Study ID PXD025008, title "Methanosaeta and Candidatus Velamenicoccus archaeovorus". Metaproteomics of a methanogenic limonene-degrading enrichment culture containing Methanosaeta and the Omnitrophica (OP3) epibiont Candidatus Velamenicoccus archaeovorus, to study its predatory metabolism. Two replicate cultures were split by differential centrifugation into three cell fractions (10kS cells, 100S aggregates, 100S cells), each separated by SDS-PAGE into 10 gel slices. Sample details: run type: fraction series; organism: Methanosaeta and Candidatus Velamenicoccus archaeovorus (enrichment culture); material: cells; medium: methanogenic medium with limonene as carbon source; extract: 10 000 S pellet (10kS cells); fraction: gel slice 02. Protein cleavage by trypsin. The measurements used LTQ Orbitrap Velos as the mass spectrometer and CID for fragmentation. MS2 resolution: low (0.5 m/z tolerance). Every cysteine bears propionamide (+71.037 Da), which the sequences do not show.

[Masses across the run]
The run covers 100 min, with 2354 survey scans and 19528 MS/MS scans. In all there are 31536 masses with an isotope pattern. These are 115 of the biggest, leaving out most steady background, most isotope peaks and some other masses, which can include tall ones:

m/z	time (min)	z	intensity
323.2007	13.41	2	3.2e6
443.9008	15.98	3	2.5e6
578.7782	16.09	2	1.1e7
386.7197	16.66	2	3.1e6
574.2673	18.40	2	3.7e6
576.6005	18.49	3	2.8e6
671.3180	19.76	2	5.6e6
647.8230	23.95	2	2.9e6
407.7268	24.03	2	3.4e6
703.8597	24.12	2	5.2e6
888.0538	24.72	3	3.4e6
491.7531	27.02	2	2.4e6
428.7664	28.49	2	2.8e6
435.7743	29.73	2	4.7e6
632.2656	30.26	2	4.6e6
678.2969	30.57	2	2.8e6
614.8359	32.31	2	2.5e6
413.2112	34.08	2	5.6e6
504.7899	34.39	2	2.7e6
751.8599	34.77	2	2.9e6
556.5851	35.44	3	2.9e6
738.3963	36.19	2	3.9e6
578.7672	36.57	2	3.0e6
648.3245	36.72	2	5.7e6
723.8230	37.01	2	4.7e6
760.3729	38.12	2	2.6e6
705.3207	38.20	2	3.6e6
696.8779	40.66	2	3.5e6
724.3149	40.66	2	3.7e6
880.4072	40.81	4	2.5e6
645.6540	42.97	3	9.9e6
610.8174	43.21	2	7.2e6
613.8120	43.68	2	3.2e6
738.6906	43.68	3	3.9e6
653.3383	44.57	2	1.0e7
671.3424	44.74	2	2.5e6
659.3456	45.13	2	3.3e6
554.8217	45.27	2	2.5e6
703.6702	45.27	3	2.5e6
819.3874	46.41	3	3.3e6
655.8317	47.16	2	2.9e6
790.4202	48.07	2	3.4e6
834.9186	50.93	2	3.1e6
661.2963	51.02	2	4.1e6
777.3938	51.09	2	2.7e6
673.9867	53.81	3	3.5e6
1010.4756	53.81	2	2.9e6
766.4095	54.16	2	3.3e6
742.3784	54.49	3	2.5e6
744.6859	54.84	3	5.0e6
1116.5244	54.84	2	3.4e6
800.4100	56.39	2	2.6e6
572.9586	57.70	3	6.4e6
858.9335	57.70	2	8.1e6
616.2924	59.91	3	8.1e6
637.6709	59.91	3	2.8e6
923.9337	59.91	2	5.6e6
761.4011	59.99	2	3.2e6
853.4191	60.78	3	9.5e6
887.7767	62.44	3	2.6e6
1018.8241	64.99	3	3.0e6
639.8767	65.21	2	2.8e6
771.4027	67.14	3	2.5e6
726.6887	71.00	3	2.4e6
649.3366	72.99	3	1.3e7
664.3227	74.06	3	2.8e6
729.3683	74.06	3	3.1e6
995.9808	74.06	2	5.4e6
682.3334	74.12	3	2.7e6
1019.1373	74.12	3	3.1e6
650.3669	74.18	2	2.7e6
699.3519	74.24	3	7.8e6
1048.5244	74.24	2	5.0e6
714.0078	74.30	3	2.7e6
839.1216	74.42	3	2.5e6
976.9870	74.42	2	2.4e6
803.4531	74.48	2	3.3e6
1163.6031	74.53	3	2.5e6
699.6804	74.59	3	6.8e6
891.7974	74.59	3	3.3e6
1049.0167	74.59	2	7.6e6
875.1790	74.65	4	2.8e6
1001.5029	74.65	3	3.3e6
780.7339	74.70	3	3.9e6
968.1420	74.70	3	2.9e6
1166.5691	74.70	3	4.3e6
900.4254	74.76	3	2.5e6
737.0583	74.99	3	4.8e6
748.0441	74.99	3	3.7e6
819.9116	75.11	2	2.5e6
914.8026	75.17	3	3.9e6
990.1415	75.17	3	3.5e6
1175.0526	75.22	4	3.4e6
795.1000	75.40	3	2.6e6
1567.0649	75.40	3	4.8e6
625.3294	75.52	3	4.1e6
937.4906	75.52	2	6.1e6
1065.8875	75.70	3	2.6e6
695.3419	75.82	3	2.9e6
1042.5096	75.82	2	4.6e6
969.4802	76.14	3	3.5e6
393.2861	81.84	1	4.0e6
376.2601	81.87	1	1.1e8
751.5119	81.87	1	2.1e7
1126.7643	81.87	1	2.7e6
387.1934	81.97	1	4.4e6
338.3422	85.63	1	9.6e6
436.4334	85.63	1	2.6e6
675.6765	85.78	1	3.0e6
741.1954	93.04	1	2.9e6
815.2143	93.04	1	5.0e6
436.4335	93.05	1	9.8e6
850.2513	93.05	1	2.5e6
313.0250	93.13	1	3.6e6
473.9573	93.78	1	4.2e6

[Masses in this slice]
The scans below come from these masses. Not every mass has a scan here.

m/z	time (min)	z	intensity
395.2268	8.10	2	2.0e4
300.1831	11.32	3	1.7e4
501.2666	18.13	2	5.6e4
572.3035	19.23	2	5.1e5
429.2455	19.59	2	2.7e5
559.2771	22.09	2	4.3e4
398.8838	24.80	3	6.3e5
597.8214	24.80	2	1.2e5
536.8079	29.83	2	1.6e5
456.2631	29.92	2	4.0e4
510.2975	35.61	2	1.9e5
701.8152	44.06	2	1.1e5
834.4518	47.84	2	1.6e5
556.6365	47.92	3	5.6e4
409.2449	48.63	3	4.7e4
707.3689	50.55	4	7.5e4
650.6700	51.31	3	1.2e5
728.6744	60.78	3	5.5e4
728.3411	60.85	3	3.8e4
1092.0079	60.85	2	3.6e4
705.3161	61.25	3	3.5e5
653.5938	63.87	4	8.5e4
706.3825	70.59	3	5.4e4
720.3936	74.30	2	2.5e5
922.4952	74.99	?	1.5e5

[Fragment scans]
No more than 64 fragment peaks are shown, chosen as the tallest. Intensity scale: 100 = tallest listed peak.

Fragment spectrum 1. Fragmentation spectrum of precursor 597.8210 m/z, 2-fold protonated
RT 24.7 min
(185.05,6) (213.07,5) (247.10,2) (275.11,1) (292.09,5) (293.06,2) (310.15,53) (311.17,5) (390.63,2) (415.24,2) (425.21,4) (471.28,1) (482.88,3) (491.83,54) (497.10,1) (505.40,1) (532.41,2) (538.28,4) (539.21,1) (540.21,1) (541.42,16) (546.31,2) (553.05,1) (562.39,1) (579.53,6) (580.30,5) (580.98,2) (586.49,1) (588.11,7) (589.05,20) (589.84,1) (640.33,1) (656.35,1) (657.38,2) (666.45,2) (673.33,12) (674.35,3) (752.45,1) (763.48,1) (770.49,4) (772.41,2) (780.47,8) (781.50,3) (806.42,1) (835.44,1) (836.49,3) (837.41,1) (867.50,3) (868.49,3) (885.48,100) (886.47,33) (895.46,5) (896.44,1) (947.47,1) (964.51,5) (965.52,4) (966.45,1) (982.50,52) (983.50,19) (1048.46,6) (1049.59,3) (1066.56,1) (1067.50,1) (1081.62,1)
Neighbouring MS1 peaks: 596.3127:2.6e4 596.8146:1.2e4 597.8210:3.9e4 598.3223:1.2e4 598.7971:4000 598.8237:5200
Shortlist:
- LVSDNKLDYK [almost certain]
Peak annotations:
310.15 → y2+
425.21 → y3+
538.28 → y4+
780.47 → y6+
390.63 → y6++
895.46 → y7+
982.50 → y8+
491.83 → y8++
541.42 → y9++
213.07 → b2+
415.24 → b4+
657.38 → b6+
770.49 → b7+
885.48 → b8+
1048.46 → b9+
292.09 → y2-H2O+
964.51 → y8-H2O+
867.50 → b8-H2O+
868.49 → b8-NH3+
185.05 → a2+
589.05 → prec-H2O++
539.21 → y4+ M+1
781.50 → y6+ M+1
886.47 → b8+ M+1
896.44 → y7+ M+1
983.50 → y8+ M+1
1049.59 → b9+ M+1

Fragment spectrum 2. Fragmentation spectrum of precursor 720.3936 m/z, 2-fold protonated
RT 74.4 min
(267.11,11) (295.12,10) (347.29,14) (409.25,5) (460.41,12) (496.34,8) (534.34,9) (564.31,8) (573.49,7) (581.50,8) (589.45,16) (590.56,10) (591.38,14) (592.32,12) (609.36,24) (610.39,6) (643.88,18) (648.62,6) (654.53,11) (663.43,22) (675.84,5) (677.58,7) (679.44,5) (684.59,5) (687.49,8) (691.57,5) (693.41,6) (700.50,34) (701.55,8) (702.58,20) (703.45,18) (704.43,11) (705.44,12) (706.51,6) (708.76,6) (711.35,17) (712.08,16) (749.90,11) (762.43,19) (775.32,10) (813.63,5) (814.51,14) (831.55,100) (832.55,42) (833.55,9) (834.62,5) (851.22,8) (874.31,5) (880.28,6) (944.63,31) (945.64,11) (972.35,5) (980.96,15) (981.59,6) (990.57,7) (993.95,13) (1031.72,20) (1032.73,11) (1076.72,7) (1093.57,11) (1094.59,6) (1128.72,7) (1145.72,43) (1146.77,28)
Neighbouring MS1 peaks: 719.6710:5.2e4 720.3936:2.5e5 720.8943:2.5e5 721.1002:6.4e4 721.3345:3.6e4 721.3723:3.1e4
Shortlist:
- FFNSLIEELSLK [almost certain]
Peak annotations:
347.29 → y3+
460.41 → y4+
589.45 → y5+
831.55 → y7+
944.63 → y8+
1031.72 → y9+
1145.72 → y10+
573.49 → y10++
295.12 → b2+
409.25 → b3+
496.34 → b4+
609.36 → b5+
1093.57 → b9+
700.50 → y6-H2O+
813.63 → y7-H2O+
814.51 → y7-NH3+
1128.72 → y10-NH3+
591.38 → b5-H2O+
705.44 → b6-NH3+
1076.72 → b9-NH3+
711.35 → prec-H2O++
610.39 → b5+ M+1
701.55 → y6-H2O+ M+1
706.51 → b6-NH3+ M+1
832.55 → y7+ M+1
945.64 → y8+ M+1
1032.73 → y9+ M+1
1094.59 → b9+ M+1
1146.77 → y10+ M+1

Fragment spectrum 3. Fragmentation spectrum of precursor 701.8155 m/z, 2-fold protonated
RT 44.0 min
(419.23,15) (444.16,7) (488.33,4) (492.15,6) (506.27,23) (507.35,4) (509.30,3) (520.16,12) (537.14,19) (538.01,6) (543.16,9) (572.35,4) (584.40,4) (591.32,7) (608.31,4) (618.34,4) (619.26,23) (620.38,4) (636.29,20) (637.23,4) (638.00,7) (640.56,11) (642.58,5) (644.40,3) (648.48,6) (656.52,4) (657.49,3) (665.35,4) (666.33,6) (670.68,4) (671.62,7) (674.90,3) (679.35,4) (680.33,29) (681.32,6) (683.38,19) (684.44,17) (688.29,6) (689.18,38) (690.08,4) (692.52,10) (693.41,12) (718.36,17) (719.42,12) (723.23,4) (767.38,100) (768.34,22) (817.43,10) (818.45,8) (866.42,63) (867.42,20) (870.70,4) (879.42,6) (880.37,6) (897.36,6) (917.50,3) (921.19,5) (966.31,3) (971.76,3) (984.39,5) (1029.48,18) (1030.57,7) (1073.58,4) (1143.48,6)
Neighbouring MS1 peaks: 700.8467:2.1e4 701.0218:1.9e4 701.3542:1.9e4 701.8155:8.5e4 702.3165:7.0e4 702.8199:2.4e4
Shortlist:
- AGMNYVSCSPFR [almost certain]
Peak annotations:
419.23 → y3+
506.27 → y4+
680.33 → y5+
767.38 → y6+
866.42 → y7+
1029.48 → y8+
1143.48 → y9+
666.33 → y11++
537.14 → b5+
636.29 → b6+
723.23 → b7+
897.36 → b8+
984.39 → b9+
488.33 → y4-H2O+
520.16 → b5-NH3+
618.34 → b6-H2O+
619.26 → b6-NH3+
879.42 → b8-H2O+
880.37 → b8-NH3+
966.31 → b9-H2O+
509.30 → a5+
608.31 → a6+
507.35 → y4+ M+1
538.01 → b5+ M+1
620.38 → b6-NH3+ M+1
637.23 → b6+ M+1
681.32 → y5+ M+1
768.34 → y6+ M+1
867.42 → y7+ M+1
1030.57 → y8+ M+1

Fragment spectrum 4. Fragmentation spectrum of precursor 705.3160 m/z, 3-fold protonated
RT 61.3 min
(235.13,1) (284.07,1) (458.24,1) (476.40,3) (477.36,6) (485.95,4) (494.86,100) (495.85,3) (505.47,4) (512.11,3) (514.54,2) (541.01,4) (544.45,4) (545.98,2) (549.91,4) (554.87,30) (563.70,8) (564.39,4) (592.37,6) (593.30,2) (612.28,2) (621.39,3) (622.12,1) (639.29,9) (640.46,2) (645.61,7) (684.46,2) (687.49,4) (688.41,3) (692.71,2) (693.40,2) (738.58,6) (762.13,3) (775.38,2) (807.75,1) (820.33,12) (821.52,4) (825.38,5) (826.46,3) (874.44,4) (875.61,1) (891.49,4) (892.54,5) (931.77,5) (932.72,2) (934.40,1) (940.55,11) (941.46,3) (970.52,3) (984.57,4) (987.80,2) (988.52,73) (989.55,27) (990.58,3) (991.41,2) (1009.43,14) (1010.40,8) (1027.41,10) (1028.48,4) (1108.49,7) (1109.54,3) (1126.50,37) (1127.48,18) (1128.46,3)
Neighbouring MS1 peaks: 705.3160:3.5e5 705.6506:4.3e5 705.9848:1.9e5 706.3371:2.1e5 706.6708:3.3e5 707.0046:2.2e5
Shortlist:
- FCNNCTYHELVVSGEEK [more likely than not]
Peak annotations:
1126.50 → y10+
645.61 → y11++
825.38 → b6+
988.52 → b7+
494.86 → b7++ or y9++
1127.48 → y10+ M+1

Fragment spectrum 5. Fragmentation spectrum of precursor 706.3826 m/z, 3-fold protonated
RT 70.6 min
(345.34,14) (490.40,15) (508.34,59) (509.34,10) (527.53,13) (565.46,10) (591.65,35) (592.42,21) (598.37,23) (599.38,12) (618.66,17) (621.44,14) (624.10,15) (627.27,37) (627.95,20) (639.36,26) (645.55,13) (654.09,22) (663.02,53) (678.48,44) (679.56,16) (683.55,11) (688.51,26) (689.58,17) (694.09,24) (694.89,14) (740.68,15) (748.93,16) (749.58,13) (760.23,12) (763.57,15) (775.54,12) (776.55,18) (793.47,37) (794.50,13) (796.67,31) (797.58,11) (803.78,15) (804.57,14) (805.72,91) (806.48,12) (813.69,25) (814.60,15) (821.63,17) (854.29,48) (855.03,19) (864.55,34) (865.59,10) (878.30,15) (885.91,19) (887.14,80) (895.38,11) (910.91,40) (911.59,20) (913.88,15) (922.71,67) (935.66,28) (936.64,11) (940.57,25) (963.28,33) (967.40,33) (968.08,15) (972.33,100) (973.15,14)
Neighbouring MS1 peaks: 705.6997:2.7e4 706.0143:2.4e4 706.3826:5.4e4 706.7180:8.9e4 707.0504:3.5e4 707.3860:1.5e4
Shortlist:
- RLEGNIGSILEAADGIYAVR [almost certain]
Peak annotations:
345.34 → y3+
508.34 → y4+
621.44 → y5+
678.48 → y6+
793.47 → y7+
864.55 → y8+
935.66 → y9+
940.57 → b9+
527.53 → b10++
627.27 → b12++
663.02 → b13++
748.93 → b15++
805.72 → b16++
887.14 → b17++
922.71 → b18++
972.33 → b19++
796.67 → b16-H2O++
509.34 → y4+ M+1
679.56 → y6+ M+1
794.50 → y7+ M+1
865.59 → y8+ M+1
936.64 → y9+ M+1

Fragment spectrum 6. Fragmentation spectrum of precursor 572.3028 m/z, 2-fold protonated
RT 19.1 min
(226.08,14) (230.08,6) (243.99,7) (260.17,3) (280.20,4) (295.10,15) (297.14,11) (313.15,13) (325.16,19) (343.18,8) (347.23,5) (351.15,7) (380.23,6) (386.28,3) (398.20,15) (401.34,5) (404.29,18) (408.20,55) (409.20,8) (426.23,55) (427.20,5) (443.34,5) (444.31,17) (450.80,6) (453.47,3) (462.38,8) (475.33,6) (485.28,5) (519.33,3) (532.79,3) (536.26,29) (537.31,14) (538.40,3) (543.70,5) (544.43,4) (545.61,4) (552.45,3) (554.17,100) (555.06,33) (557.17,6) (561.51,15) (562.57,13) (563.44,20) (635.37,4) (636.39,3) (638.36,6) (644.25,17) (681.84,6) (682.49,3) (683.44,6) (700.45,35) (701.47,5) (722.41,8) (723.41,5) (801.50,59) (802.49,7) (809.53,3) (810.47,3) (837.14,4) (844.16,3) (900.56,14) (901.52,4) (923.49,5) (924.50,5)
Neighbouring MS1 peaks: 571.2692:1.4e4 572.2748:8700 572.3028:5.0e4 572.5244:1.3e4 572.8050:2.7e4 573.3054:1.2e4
Shortlist:
- ENVTQPAGSIK [almost certain]
Peak annotations:
260.17 → y2+
347.23 → y3+
404.29 → y4+
475.33 → y5+
700.45 → y7+
801.50 → y8+
900.56 → y9+
450.80 → y9++
343.18 → b3+
444.31 → b4+
386.28 → y4-H2O+
682.49 → y7-H2O+
683.44 → y7-NH3+
226.08 → b2-H2O+
325.16 → b3-H2O+
426.23 → b4-H2O+
722.41 → b7-H2O+
563.44 → prec-H2O++
701.47 → y7+ M+1
802.49 → y8+ M+1
901.52 → y9+ M+1

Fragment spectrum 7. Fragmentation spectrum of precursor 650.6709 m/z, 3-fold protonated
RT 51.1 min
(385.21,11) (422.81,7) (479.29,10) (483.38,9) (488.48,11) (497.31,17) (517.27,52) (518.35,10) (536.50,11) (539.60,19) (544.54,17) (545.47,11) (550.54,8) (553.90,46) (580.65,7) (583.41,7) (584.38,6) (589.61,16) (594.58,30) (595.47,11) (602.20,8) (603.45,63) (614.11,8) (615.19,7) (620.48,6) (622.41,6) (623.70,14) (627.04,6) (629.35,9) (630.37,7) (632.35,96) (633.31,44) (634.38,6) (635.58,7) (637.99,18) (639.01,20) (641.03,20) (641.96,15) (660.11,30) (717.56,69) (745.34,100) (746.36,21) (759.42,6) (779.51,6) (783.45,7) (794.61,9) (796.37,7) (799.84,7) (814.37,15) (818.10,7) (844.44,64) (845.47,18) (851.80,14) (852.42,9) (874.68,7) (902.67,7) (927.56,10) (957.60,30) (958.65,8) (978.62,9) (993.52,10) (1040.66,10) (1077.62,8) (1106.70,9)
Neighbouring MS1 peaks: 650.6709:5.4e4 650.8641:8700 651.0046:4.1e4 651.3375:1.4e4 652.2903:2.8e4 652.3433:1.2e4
Shortlist:
- AGKQPYNSFLVLDPGDTK [almost certain]
Peak annotations:
517.27 → y5+
632.35 → y6+
745.34 → y7+
844.44 → y8+
422.81 → y8++
957.60 → y9+
479.29 → y9++
783.45 → y14++
385.21 → b4+
759.42 → b7+
993.52 → b9+
497.31 → b9++
1106.70 → b10+
553.90 → b10++
603.45 → b11++
660.11 → b12++
717.56 → b13++
794.61 → b15++
851.80 → b16++
488.48 → b9-H2O++
518.35 → y5+ M+1
633.31 → y6+ M+1
746.36 → y7+ M+1
845.47 → y8+ M+1
958.65 → y9+ M+1

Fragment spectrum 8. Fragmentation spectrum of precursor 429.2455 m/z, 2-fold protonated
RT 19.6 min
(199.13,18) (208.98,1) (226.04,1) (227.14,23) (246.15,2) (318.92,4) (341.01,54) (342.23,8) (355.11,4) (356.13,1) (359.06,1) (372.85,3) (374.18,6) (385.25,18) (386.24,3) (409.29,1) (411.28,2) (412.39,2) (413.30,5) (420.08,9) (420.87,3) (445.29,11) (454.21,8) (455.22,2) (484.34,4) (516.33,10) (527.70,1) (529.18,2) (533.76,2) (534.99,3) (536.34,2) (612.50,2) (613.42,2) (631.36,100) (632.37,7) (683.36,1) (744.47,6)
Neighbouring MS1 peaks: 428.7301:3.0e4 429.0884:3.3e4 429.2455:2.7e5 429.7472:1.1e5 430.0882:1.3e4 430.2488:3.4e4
Shortlist:
- ILDAAQAR [almost certain]
Peak annotations:
246.15 → y2+
374.18 → y3+
445.29 → y4+
516.33 → y5+
631.36 → y6+
744.47 → y7+
372.85 → y7++
227.14 → b2+
342.23 → b3+
413.30 → b4+
484.34 → b5+
612.50 → b6+
613.42 → y6-H2O+
199.13 → a2+
385.25 → a4+
420.08 → prec-H2O++
632.37 → y6+ M+1

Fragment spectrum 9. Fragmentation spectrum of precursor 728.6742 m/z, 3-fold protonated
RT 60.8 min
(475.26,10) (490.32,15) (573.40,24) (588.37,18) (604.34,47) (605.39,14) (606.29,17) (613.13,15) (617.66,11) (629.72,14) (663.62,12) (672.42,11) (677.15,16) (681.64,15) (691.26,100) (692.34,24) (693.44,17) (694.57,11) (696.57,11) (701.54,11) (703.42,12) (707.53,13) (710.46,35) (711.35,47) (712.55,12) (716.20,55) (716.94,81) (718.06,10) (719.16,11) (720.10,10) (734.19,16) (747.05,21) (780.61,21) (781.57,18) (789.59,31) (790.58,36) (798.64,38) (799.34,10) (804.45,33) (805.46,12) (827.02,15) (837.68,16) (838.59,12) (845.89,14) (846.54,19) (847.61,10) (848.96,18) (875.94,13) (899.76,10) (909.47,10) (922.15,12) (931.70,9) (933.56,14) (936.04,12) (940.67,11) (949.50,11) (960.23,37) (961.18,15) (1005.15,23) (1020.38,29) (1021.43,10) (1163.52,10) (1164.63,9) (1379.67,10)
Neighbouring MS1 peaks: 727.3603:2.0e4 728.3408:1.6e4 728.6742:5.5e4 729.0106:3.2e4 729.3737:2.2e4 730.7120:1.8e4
Shortlist:
- EDTFLQSQTLSELSNDAER selected as M+1 [almost certain]
Peak annotations:
490.32 → y4+
604.34 → y5+
691.26 → y6+
804.45 → y7+
933.56 → y8+
1020.38 → y9+
789.59 → y14++
845.89 → y15++
606.29 → b5+
734.19 → b6+
949.50 → b8+
1163.52 → b10+
1379.67 → b12+
747.05 → b13++
790.58 → b14++
940.67 → b17++
1005.15 → b18++
573.40 → b10-H2O++
475.26 → b4-H2O+ or b8++
605.39 → y5+ M+1
692.34 → y6+ M+1
805.46 → y7+ M+1
1021.43 → y9+ M+1
1164.63 → b10+ M+1

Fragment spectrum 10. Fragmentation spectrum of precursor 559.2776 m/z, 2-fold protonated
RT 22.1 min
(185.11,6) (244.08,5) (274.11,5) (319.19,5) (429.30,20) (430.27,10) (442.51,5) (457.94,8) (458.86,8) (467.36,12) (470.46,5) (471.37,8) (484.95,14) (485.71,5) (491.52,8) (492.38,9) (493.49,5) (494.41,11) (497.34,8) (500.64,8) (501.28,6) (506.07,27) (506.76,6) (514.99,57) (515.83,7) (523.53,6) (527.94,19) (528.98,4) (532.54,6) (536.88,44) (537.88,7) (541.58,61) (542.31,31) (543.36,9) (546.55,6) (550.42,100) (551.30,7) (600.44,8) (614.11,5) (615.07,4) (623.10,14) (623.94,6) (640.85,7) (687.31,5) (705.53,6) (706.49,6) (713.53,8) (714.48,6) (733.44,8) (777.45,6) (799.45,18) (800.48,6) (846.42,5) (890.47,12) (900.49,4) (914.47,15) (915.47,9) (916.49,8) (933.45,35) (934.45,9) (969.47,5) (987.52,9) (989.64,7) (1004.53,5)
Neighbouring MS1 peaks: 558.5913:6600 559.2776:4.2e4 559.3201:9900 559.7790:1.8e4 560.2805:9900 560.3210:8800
Shortlist:
- LASLREEDNA [almost certain]
Peak annotations:
319.19 → y3+
733.44 → y6+
846.42 → y7+
933.45 → y8+
467.36 → y8++
1004.53 → y9+
185.11 → b2+
541.58 → b5+
799.45 → b7+
914.47 → b8+
514.99 → b9++
987.52 → y9-NH3+
244.08 → a3+
550.42 → prec-H2O++
800.48 → b7+ M+1
915.47 → b8+ M+1
934.45 → y8+ M+1

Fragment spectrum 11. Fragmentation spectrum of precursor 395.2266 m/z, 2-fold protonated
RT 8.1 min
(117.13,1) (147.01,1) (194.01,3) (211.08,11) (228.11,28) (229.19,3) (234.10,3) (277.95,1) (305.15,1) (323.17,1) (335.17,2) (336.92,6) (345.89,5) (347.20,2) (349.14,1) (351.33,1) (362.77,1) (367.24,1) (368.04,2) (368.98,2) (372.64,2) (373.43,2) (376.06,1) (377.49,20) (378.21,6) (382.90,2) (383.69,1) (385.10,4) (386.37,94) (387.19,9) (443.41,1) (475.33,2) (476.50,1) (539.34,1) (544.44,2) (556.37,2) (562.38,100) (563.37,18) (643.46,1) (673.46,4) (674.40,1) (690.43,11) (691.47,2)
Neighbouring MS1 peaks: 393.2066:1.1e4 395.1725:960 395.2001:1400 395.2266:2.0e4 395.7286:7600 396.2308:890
Shortlist:
- VQSQLSK [almost certain]
Peak annotations:
234.10 → y2+
347.20 → y3+
475.33 → y4+
562.38 → y5+
690.43 → y6+
345.89 → y6++
228.11 → b2+
673.46 → y6-NH3+
211.08 → b2-NH3+
386.37 → prec-H2O++
476.50 → y4+ M+1
563.37 → y5+ M+1
674.40 → y6-NH3+ M+1
691.47 → y6+ M+1

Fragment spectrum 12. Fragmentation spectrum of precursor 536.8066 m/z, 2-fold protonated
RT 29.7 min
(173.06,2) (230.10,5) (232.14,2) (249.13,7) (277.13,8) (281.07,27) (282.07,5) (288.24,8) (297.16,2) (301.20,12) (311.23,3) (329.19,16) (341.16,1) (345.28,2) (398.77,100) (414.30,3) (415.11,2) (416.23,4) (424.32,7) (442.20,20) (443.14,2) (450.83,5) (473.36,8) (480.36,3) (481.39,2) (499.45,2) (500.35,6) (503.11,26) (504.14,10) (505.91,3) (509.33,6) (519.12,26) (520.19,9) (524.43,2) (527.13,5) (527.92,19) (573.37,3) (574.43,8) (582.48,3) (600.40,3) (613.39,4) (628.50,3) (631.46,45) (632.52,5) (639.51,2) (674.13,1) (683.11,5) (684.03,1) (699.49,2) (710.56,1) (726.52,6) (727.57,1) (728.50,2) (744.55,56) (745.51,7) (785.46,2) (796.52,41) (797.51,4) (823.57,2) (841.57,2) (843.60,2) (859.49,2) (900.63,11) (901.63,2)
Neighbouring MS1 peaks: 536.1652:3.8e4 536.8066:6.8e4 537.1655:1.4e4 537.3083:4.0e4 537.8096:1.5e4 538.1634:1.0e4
Shortlist:
- TAGVIGTGAIGR [almost certain]
Peak annotations:
232.14 → y2+
345.28 → y3+
416.23 → y4+
473.36 → y5+
574.43 → y6+
631.46 → y7+
744.55 → y8+
900.63 → y10+
450.83 → y10++
230.10 → b3+
329.19 → b4+
499.45 → b6+
600.40 → b7+
728.50 → b9+
841.57 → b10+
613.39 → y7-H2O+
726.52 → y8-H2O+
311.23 → b4-H2O+
424.32 → b5-H2O+
582.48 → b7-H2O+
823.57 → b10-H2O+
301.20 → a4+
414.30 → a5+
527.92 → prec-H2O++
632.52 → y7+ M+1
745.51 → y8+ M+1
901.63 → y10+ M+1

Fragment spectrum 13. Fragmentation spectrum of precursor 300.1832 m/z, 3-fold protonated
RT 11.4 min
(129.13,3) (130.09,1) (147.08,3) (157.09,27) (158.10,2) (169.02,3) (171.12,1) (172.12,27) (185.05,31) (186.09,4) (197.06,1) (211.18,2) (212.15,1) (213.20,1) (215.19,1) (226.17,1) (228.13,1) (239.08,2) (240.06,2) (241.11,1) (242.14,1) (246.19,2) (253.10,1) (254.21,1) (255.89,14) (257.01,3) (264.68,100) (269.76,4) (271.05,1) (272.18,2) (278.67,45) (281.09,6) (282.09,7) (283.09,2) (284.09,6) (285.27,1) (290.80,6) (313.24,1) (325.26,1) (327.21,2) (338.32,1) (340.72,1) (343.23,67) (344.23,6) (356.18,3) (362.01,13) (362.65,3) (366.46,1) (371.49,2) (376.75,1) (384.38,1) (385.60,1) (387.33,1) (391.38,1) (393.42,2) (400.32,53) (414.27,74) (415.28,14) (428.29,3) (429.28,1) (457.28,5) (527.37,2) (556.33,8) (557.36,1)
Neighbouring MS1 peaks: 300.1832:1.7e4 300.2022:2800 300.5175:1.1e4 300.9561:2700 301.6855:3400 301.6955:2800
Shortlist:
- VGKDGVPVK [almost certain]
Peak annotations:
147.08 → y1+
343.23 → y3+
172.12 → y3++
157.09 → b2+
457.28 → b5+
556.33 → b6+
278.67 → b6++
400.32 → y8++ or b4+
557.36 → b6+ M+1

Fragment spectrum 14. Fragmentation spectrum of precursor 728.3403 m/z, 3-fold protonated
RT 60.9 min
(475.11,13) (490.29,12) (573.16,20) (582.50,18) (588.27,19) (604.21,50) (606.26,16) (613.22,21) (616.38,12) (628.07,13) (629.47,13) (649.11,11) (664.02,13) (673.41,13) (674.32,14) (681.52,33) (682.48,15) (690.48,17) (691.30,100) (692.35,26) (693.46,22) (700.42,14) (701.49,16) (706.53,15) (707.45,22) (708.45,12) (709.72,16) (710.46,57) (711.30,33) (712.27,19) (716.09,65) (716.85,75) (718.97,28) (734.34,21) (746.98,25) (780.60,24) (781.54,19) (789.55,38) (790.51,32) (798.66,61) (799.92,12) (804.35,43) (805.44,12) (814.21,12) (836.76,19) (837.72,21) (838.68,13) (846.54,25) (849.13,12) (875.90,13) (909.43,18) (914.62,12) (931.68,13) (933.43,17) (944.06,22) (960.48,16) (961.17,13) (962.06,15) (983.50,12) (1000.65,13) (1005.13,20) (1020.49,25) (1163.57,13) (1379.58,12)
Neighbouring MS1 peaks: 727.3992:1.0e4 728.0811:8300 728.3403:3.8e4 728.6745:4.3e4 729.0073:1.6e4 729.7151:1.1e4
Shortlist:
- EDTFLQSQTLSELSNDAER [almost certain]
Peak annotations:
490.29 → y4+
604.21 → y5+
691.30 → y6+
804.35 → y7+
933.43 → y8+
1020.49 → y9+
789.55 → y14++
606.26 → b5+
734.34 → b6+
1163.57 → b10+
582.50 → b10++
1379.58 → b12+
690.48 → b12++
746.98 → b13++
1005.13 → b18++
674.32 → y6-NH3+
588.27 → b5-H2O+
681.52 → b12-H2O++ or y12++
692.35 → y6+ M+1
805.44 → y7+ M+1

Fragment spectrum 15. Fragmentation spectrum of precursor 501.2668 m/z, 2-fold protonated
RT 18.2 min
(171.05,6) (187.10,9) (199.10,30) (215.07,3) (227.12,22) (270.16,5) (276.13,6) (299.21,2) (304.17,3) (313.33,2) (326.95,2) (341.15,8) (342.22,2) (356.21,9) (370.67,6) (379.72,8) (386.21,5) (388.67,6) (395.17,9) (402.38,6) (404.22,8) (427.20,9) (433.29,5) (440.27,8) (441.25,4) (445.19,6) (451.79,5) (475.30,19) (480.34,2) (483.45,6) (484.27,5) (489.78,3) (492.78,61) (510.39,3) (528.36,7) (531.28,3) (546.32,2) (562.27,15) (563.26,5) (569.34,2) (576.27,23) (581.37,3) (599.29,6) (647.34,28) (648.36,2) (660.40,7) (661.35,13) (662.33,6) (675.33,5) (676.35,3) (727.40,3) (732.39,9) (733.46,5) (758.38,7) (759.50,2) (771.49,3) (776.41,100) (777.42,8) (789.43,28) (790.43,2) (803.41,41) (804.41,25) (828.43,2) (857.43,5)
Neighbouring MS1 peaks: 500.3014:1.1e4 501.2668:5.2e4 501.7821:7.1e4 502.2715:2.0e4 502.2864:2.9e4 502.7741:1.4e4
Shortlist:
- VVAAVEEER [almost certain]
Peak annotations:
304.17 → y2+
433.29 → y3+
562.27 → y4+
661.35 → y5+
732.39 → y6+
803.41 → y7+
451.79 → y8++
199.10 → b2+
270.16 → b3+
341.15 → b4+
440.27 → b5+
569.34 → b6+
563.26 → y4+ M+1
662.33 → y5+ M+1
733.46 → y6+ M+1
804.41 → y7+ M+1

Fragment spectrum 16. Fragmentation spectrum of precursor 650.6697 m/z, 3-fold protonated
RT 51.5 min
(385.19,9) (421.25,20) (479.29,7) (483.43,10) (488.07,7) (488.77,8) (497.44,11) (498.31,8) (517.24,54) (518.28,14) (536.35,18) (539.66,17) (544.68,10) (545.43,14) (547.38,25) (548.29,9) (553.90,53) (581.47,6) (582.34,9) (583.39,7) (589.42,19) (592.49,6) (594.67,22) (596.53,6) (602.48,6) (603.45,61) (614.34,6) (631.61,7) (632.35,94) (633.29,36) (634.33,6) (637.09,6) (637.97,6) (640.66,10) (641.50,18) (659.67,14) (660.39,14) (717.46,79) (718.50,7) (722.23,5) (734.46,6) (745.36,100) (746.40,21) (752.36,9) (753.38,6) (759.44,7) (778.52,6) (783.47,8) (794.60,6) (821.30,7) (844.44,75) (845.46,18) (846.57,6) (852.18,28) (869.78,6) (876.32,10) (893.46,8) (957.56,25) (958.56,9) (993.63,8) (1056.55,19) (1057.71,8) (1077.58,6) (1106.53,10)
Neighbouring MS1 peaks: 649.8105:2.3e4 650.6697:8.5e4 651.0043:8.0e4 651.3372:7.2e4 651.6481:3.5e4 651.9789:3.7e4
Same precursor as scan 7 and at about the same time. Recurring here: scan 7's b16++, y5+, y6+, y7+, y8+, y9+, y9++ and y14++.
Shortlist:
- AGKQPYNSFLVLDPGDTK [almost certain]
Peak annotations:
517.24 → y5+
632.35 → y6+
745.36 → y7+
844.44 → y8+
957.56 → y9+
479.29 → y9++
596.53 → y11++
783.47 → y14++
385.19 → b4+
759.44 → b7+
497.44 → b9++
1106.53 → b10+
553.90 → b10++
603.45 → b11++
717.46 → b13++
794.60 → b15++
852.18 → b16++
614.34 → y6-H2O+
893.46 → b17-H2O++
518.28 → y5+ M+1
633.29 → y6+ M+1
746.40 → y7+ M+1
845.46 → y8+ M+1
958.56 → y9+ M+1

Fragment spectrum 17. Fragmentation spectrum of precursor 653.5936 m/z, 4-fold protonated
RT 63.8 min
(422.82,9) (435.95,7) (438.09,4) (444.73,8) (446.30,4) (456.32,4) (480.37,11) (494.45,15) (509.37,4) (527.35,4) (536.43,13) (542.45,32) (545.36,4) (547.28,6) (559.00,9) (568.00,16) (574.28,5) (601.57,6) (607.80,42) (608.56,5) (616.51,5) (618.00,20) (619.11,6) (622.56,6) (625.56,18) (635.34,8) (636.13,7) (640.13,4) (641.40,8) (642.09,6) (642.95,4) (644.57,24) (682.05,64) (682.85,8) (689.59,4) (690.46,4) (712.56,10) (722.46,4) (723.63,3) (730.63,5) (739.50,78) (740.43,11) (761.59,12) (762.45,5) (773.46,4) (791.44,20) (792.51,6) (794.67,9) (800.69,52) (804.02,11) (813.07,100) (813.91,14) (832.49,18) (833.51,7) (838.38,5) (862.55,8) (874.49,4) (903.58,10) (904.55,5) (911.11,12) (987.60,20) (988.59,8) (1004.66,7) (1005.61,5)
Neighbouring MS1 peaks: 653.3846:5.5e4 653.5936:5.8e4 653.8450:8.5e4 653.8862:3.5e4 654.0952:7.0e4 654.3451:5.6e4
Shortlist:
- VLGLHVATPVFDGASENEVKEMLR [almost certain]
Peak annotations:
618.00 → y10++
682.05 → y12++
739.50 → y13++
813.07 → y14++
542.45 → y14+++
862.55 → y15++
911.11 → y16++
607.80 → y16+++
641.40 → y17+++
800.69 → y22+++
791.44 → b8+
987.60 → b10+
494.45 → b10++
568.00 → b11++
625.56 → b12++
804.02 → y14-H2O++
773.46 → b8-H2O+
792.51 → b8+ M+1
988.59 → b10+ M+1

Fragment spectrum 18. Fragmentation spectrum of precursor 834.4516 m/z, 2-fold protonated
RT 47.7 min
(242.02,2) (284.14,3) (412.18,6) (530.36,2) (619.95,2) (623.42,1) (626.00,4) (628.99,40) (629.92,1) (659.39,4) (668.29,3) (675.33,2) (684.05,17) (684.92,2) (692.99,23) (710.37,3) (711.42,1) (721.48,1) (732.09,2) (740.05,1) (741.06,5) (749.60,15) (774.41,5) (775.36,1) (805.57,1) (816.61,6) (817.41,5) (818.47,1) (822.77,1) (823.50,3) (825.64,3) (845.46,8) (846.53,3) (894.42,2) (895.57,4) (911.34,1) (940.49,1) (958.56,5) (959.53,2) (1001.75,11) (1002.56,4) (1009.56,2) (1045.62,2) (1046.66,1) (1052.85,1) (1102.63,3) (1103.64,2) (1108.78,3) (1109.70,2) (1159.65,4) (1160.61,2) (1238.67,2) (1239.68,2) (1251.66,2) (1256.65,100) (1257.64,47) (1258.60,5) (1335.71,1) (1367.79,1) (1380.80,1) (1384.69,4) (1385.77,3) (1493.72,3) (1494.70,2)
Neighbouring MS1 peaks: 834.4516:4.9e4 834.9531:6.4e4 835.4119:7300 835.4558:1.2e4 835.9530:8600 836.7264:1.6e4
Shortlist:
- AVIQPGGSIADEEIIR [almost certain]
Peak annotations:
530.36 → y4+
659.39 → y5+
774.41 → y6+
845.46 → y7+
958.56 → y8+
1045.62 → y9+
1102.63 → y10+
1159.65 → y11+
1256.65 → y12+
628.99 → y12++
1384.69 → y13+
692.99 → y13++
749.60 → y14++
284.14 → b3+
412.18 → b4+
710.37 → b8+
823.50 → b9+
894.42 → b10+
1009.56 → b11+
1493.72 → b15+
1238.67 → y12-H2O+
684.05 → y13-H2O++
825.64 → prec-H2O++
711.42 → b8+ M+1
775.36 → y6+ M+1
846.53 → y7+ M+1
959.53 → y8+ M+1
1046.66 → y9+ M+1
1103.64 → y10+ M+1
1160.61 → y11+ M+1
1257.64 → y12+ M+1
1385.77 → y13+ M+1
1494.70 → b15+ M+1

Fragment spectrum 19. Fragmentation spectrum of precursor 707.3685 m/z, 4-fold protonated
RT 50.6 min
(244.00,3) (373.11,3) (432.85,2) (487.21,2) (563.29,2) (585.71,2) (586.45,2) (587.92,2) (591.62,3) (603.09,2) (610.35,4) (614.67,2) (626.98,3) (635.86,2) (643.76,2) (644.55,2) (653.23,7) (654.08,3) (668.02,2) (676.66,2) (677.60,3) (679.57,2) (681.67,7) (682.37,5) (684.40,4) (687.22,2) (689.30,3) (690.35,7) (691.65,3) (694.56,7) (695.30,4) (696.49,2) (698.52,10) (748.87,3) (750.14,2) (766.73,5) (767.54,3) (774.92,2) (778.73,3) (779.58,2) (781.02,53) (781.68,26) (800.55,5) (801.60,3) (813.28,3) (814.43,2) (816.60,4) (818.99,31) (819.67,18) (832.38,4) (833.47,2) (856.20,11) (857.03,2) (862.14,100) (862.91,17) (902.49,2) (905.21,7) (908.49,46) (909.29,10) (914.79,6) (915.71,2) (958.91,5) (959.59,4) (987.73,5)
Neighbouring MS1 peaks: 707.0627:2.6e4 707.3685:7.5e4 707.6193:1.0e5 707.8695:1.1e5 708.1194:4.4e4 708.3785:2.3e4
Shortlist:
- NEENPEASKPAQLLTSGM[Oxidation]IPLSDKIK [highly likely]
Peak annotations:
800.55 → y7+
781.02 → y22+++
818.99 → y23+++
862.14 → y24+++
244.00 → b2+
373.11 → b3+
487.21 → b4+
695.30 → b6-H2O+
696.49 → b6-H2O+ M+1
801.60 → y7+ M+1

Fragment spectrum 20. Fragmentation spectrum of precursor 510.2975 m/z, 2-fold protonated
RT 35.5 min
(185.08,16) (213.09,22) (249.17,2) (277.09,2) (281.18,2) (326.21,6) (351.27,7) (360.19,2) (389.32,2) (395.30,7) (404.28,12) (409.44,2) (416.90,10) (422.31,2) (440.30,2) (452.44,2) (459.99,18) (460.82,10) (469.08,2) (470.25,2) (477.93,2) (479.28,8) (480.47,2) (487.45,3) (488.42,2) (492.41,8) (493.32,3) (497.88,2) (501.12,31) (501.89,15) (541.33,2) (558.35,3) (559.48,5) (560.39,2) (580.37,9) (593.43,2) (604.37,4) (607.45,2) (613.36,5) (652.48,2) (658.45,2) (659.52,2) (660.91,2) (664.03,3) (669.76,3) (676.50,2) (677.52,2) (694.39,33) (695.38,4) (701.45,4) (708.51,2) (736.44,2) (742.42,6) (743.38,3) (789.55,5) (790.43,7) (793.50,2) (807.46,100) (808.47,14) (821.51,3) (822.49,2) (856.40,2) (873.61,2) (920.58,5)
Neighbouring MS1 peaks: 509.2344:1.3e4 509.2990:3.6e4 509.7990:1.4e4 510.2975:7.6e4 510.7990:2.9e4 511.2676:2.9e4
Shortlist:
- LVLTDVFGR [more likely than not]
Peak annotations:
694.39 → y6+
807.46 → y7+
404.28 → y7++
213.09 → b2+
326.21 → b3+
789.55 → y7-H2O+
790.43 → y7-NH3+
185.08 → a2+
613.36 → a6+
501.12 → prec-H2O++
695.38 → y6+ M+1
808.47 → y7+ M+1

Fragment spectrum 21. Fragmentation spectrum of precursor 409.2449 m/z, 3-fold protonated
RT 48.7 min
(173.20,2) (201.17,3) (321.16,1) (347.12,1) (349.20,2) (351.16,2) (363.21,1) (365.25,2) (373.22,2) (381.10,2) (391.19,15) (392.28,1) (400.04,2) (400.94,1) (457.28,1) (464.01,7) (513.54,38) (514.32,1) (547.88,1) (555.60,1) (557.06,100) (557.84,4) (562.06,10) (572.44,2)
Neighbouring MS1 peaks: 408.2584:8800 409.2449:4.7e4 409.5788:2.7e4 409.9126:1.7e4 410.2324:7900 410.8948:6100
Shortlist:
- ISVLIKDFYK [almost certain]
Peak annotations:
464.01 → y7++
513.54 → y8++
557.06 → y9++
201.17 → b2+

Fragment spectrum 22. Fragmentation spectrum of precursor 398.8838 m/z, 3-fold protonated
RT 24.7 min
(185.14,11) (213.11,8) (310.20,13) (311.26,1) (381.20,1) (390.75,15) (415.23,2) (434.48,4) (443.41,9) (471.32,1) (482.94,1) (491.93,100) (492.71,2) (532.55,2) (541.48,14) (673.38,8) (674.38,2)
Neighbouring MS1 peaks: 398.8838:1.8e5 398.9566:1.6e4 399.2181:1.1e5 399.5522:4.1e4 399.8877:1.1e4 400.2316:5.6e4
Same neutral mass as scan 1, in a different charge state and at about the same time. Recurring here: scan 1's b2+, b4+, y2+, y6++, y8++ and y9++.
Shortlist:
- LVSDNKLDYK [highly likely]
Peak annotations:
310.20 → y2+
390.75 → y6++
491.93 → y8++
541.48 → y9++
213.11 → b2+
415.23 → b4+
443.41 → b8++
532.55 → y9-H2O++
434.48 → b8-H2O++
185.14 → a2+

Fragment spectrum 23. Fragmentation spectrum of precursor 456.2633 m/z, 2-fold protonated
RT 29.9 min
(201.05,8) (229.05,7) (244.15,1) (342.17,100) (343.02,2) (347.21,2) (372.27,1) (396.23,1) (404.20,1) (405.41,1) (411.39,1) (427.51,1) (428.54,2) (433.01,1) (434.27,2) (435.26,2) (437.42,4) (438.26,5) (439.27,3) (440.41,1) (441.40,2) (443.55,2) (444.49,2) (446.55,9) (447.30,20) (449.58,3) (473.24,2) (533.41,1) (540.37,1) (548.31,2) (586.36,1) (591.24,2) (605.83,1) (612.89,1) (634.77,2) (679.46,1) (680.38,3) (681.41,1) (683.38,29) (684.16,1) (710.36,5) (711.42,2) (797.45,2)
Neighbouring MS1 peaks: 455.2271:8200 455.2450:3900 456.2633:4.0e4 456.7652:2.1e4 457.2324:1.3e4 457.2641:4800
Shortlist:
- DLPITPQK [more likely than not]
Peak annotations:
473.24 → y4+
683.38 → y6+
342.17 → y6++
229.05 → b2+
201.05 → a2+
447.30 → prec-H2O++

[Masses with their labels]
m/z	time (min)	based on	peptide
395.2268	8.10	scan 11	VQSQLSK
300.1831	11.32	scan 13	VGKDGVPVK
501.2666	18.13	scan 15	VVAAVEEER
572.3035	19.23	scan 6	ENVTQPAGSIK
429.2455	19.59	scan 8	ILDAAQAR
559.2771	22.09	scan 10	LASLREEDNA
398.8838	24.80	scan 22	LVSDNKLDYK
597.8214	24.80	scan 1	LVSDNKLDYK
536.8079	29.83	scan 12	TAGVIGTGAIGR
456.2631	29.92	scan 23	DLPITPQK (uncertain)
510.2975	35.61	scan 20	LVLTDVFGR (uncertain)
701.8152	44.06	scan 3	AGMNYVSCSPFR
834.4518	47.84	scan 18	AVIQPGGSIADEEIIR
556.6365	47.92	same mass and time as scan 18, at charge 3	AVIQPGGSIADEEIIR
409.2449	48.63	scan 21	ISVLIKDFYK
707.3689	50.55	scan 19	NEENPEASKPAQLLTSGM[Oxidation]IPLSDKIK
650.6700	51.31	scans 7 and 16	AGKQPYNSFLVLDPGDTK
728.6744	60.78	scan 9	EDTFLQSQTLSELSNDAER selected as M+1
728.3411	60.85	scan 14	EDTFLQSQTLSELSNDAER
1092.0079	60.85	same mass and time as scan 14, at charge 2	EDTFLQSQTLSELSNDAER
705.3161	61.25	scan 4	FCNNCTYHELVVSGEEK (uncertain)
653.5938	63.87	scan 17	VLGLHVATPVFDGASENEVKEMLR
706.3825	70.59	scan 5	RLEGNIGSILEAADGIYAVR
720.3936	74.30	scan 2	FFNSLIEELSLK
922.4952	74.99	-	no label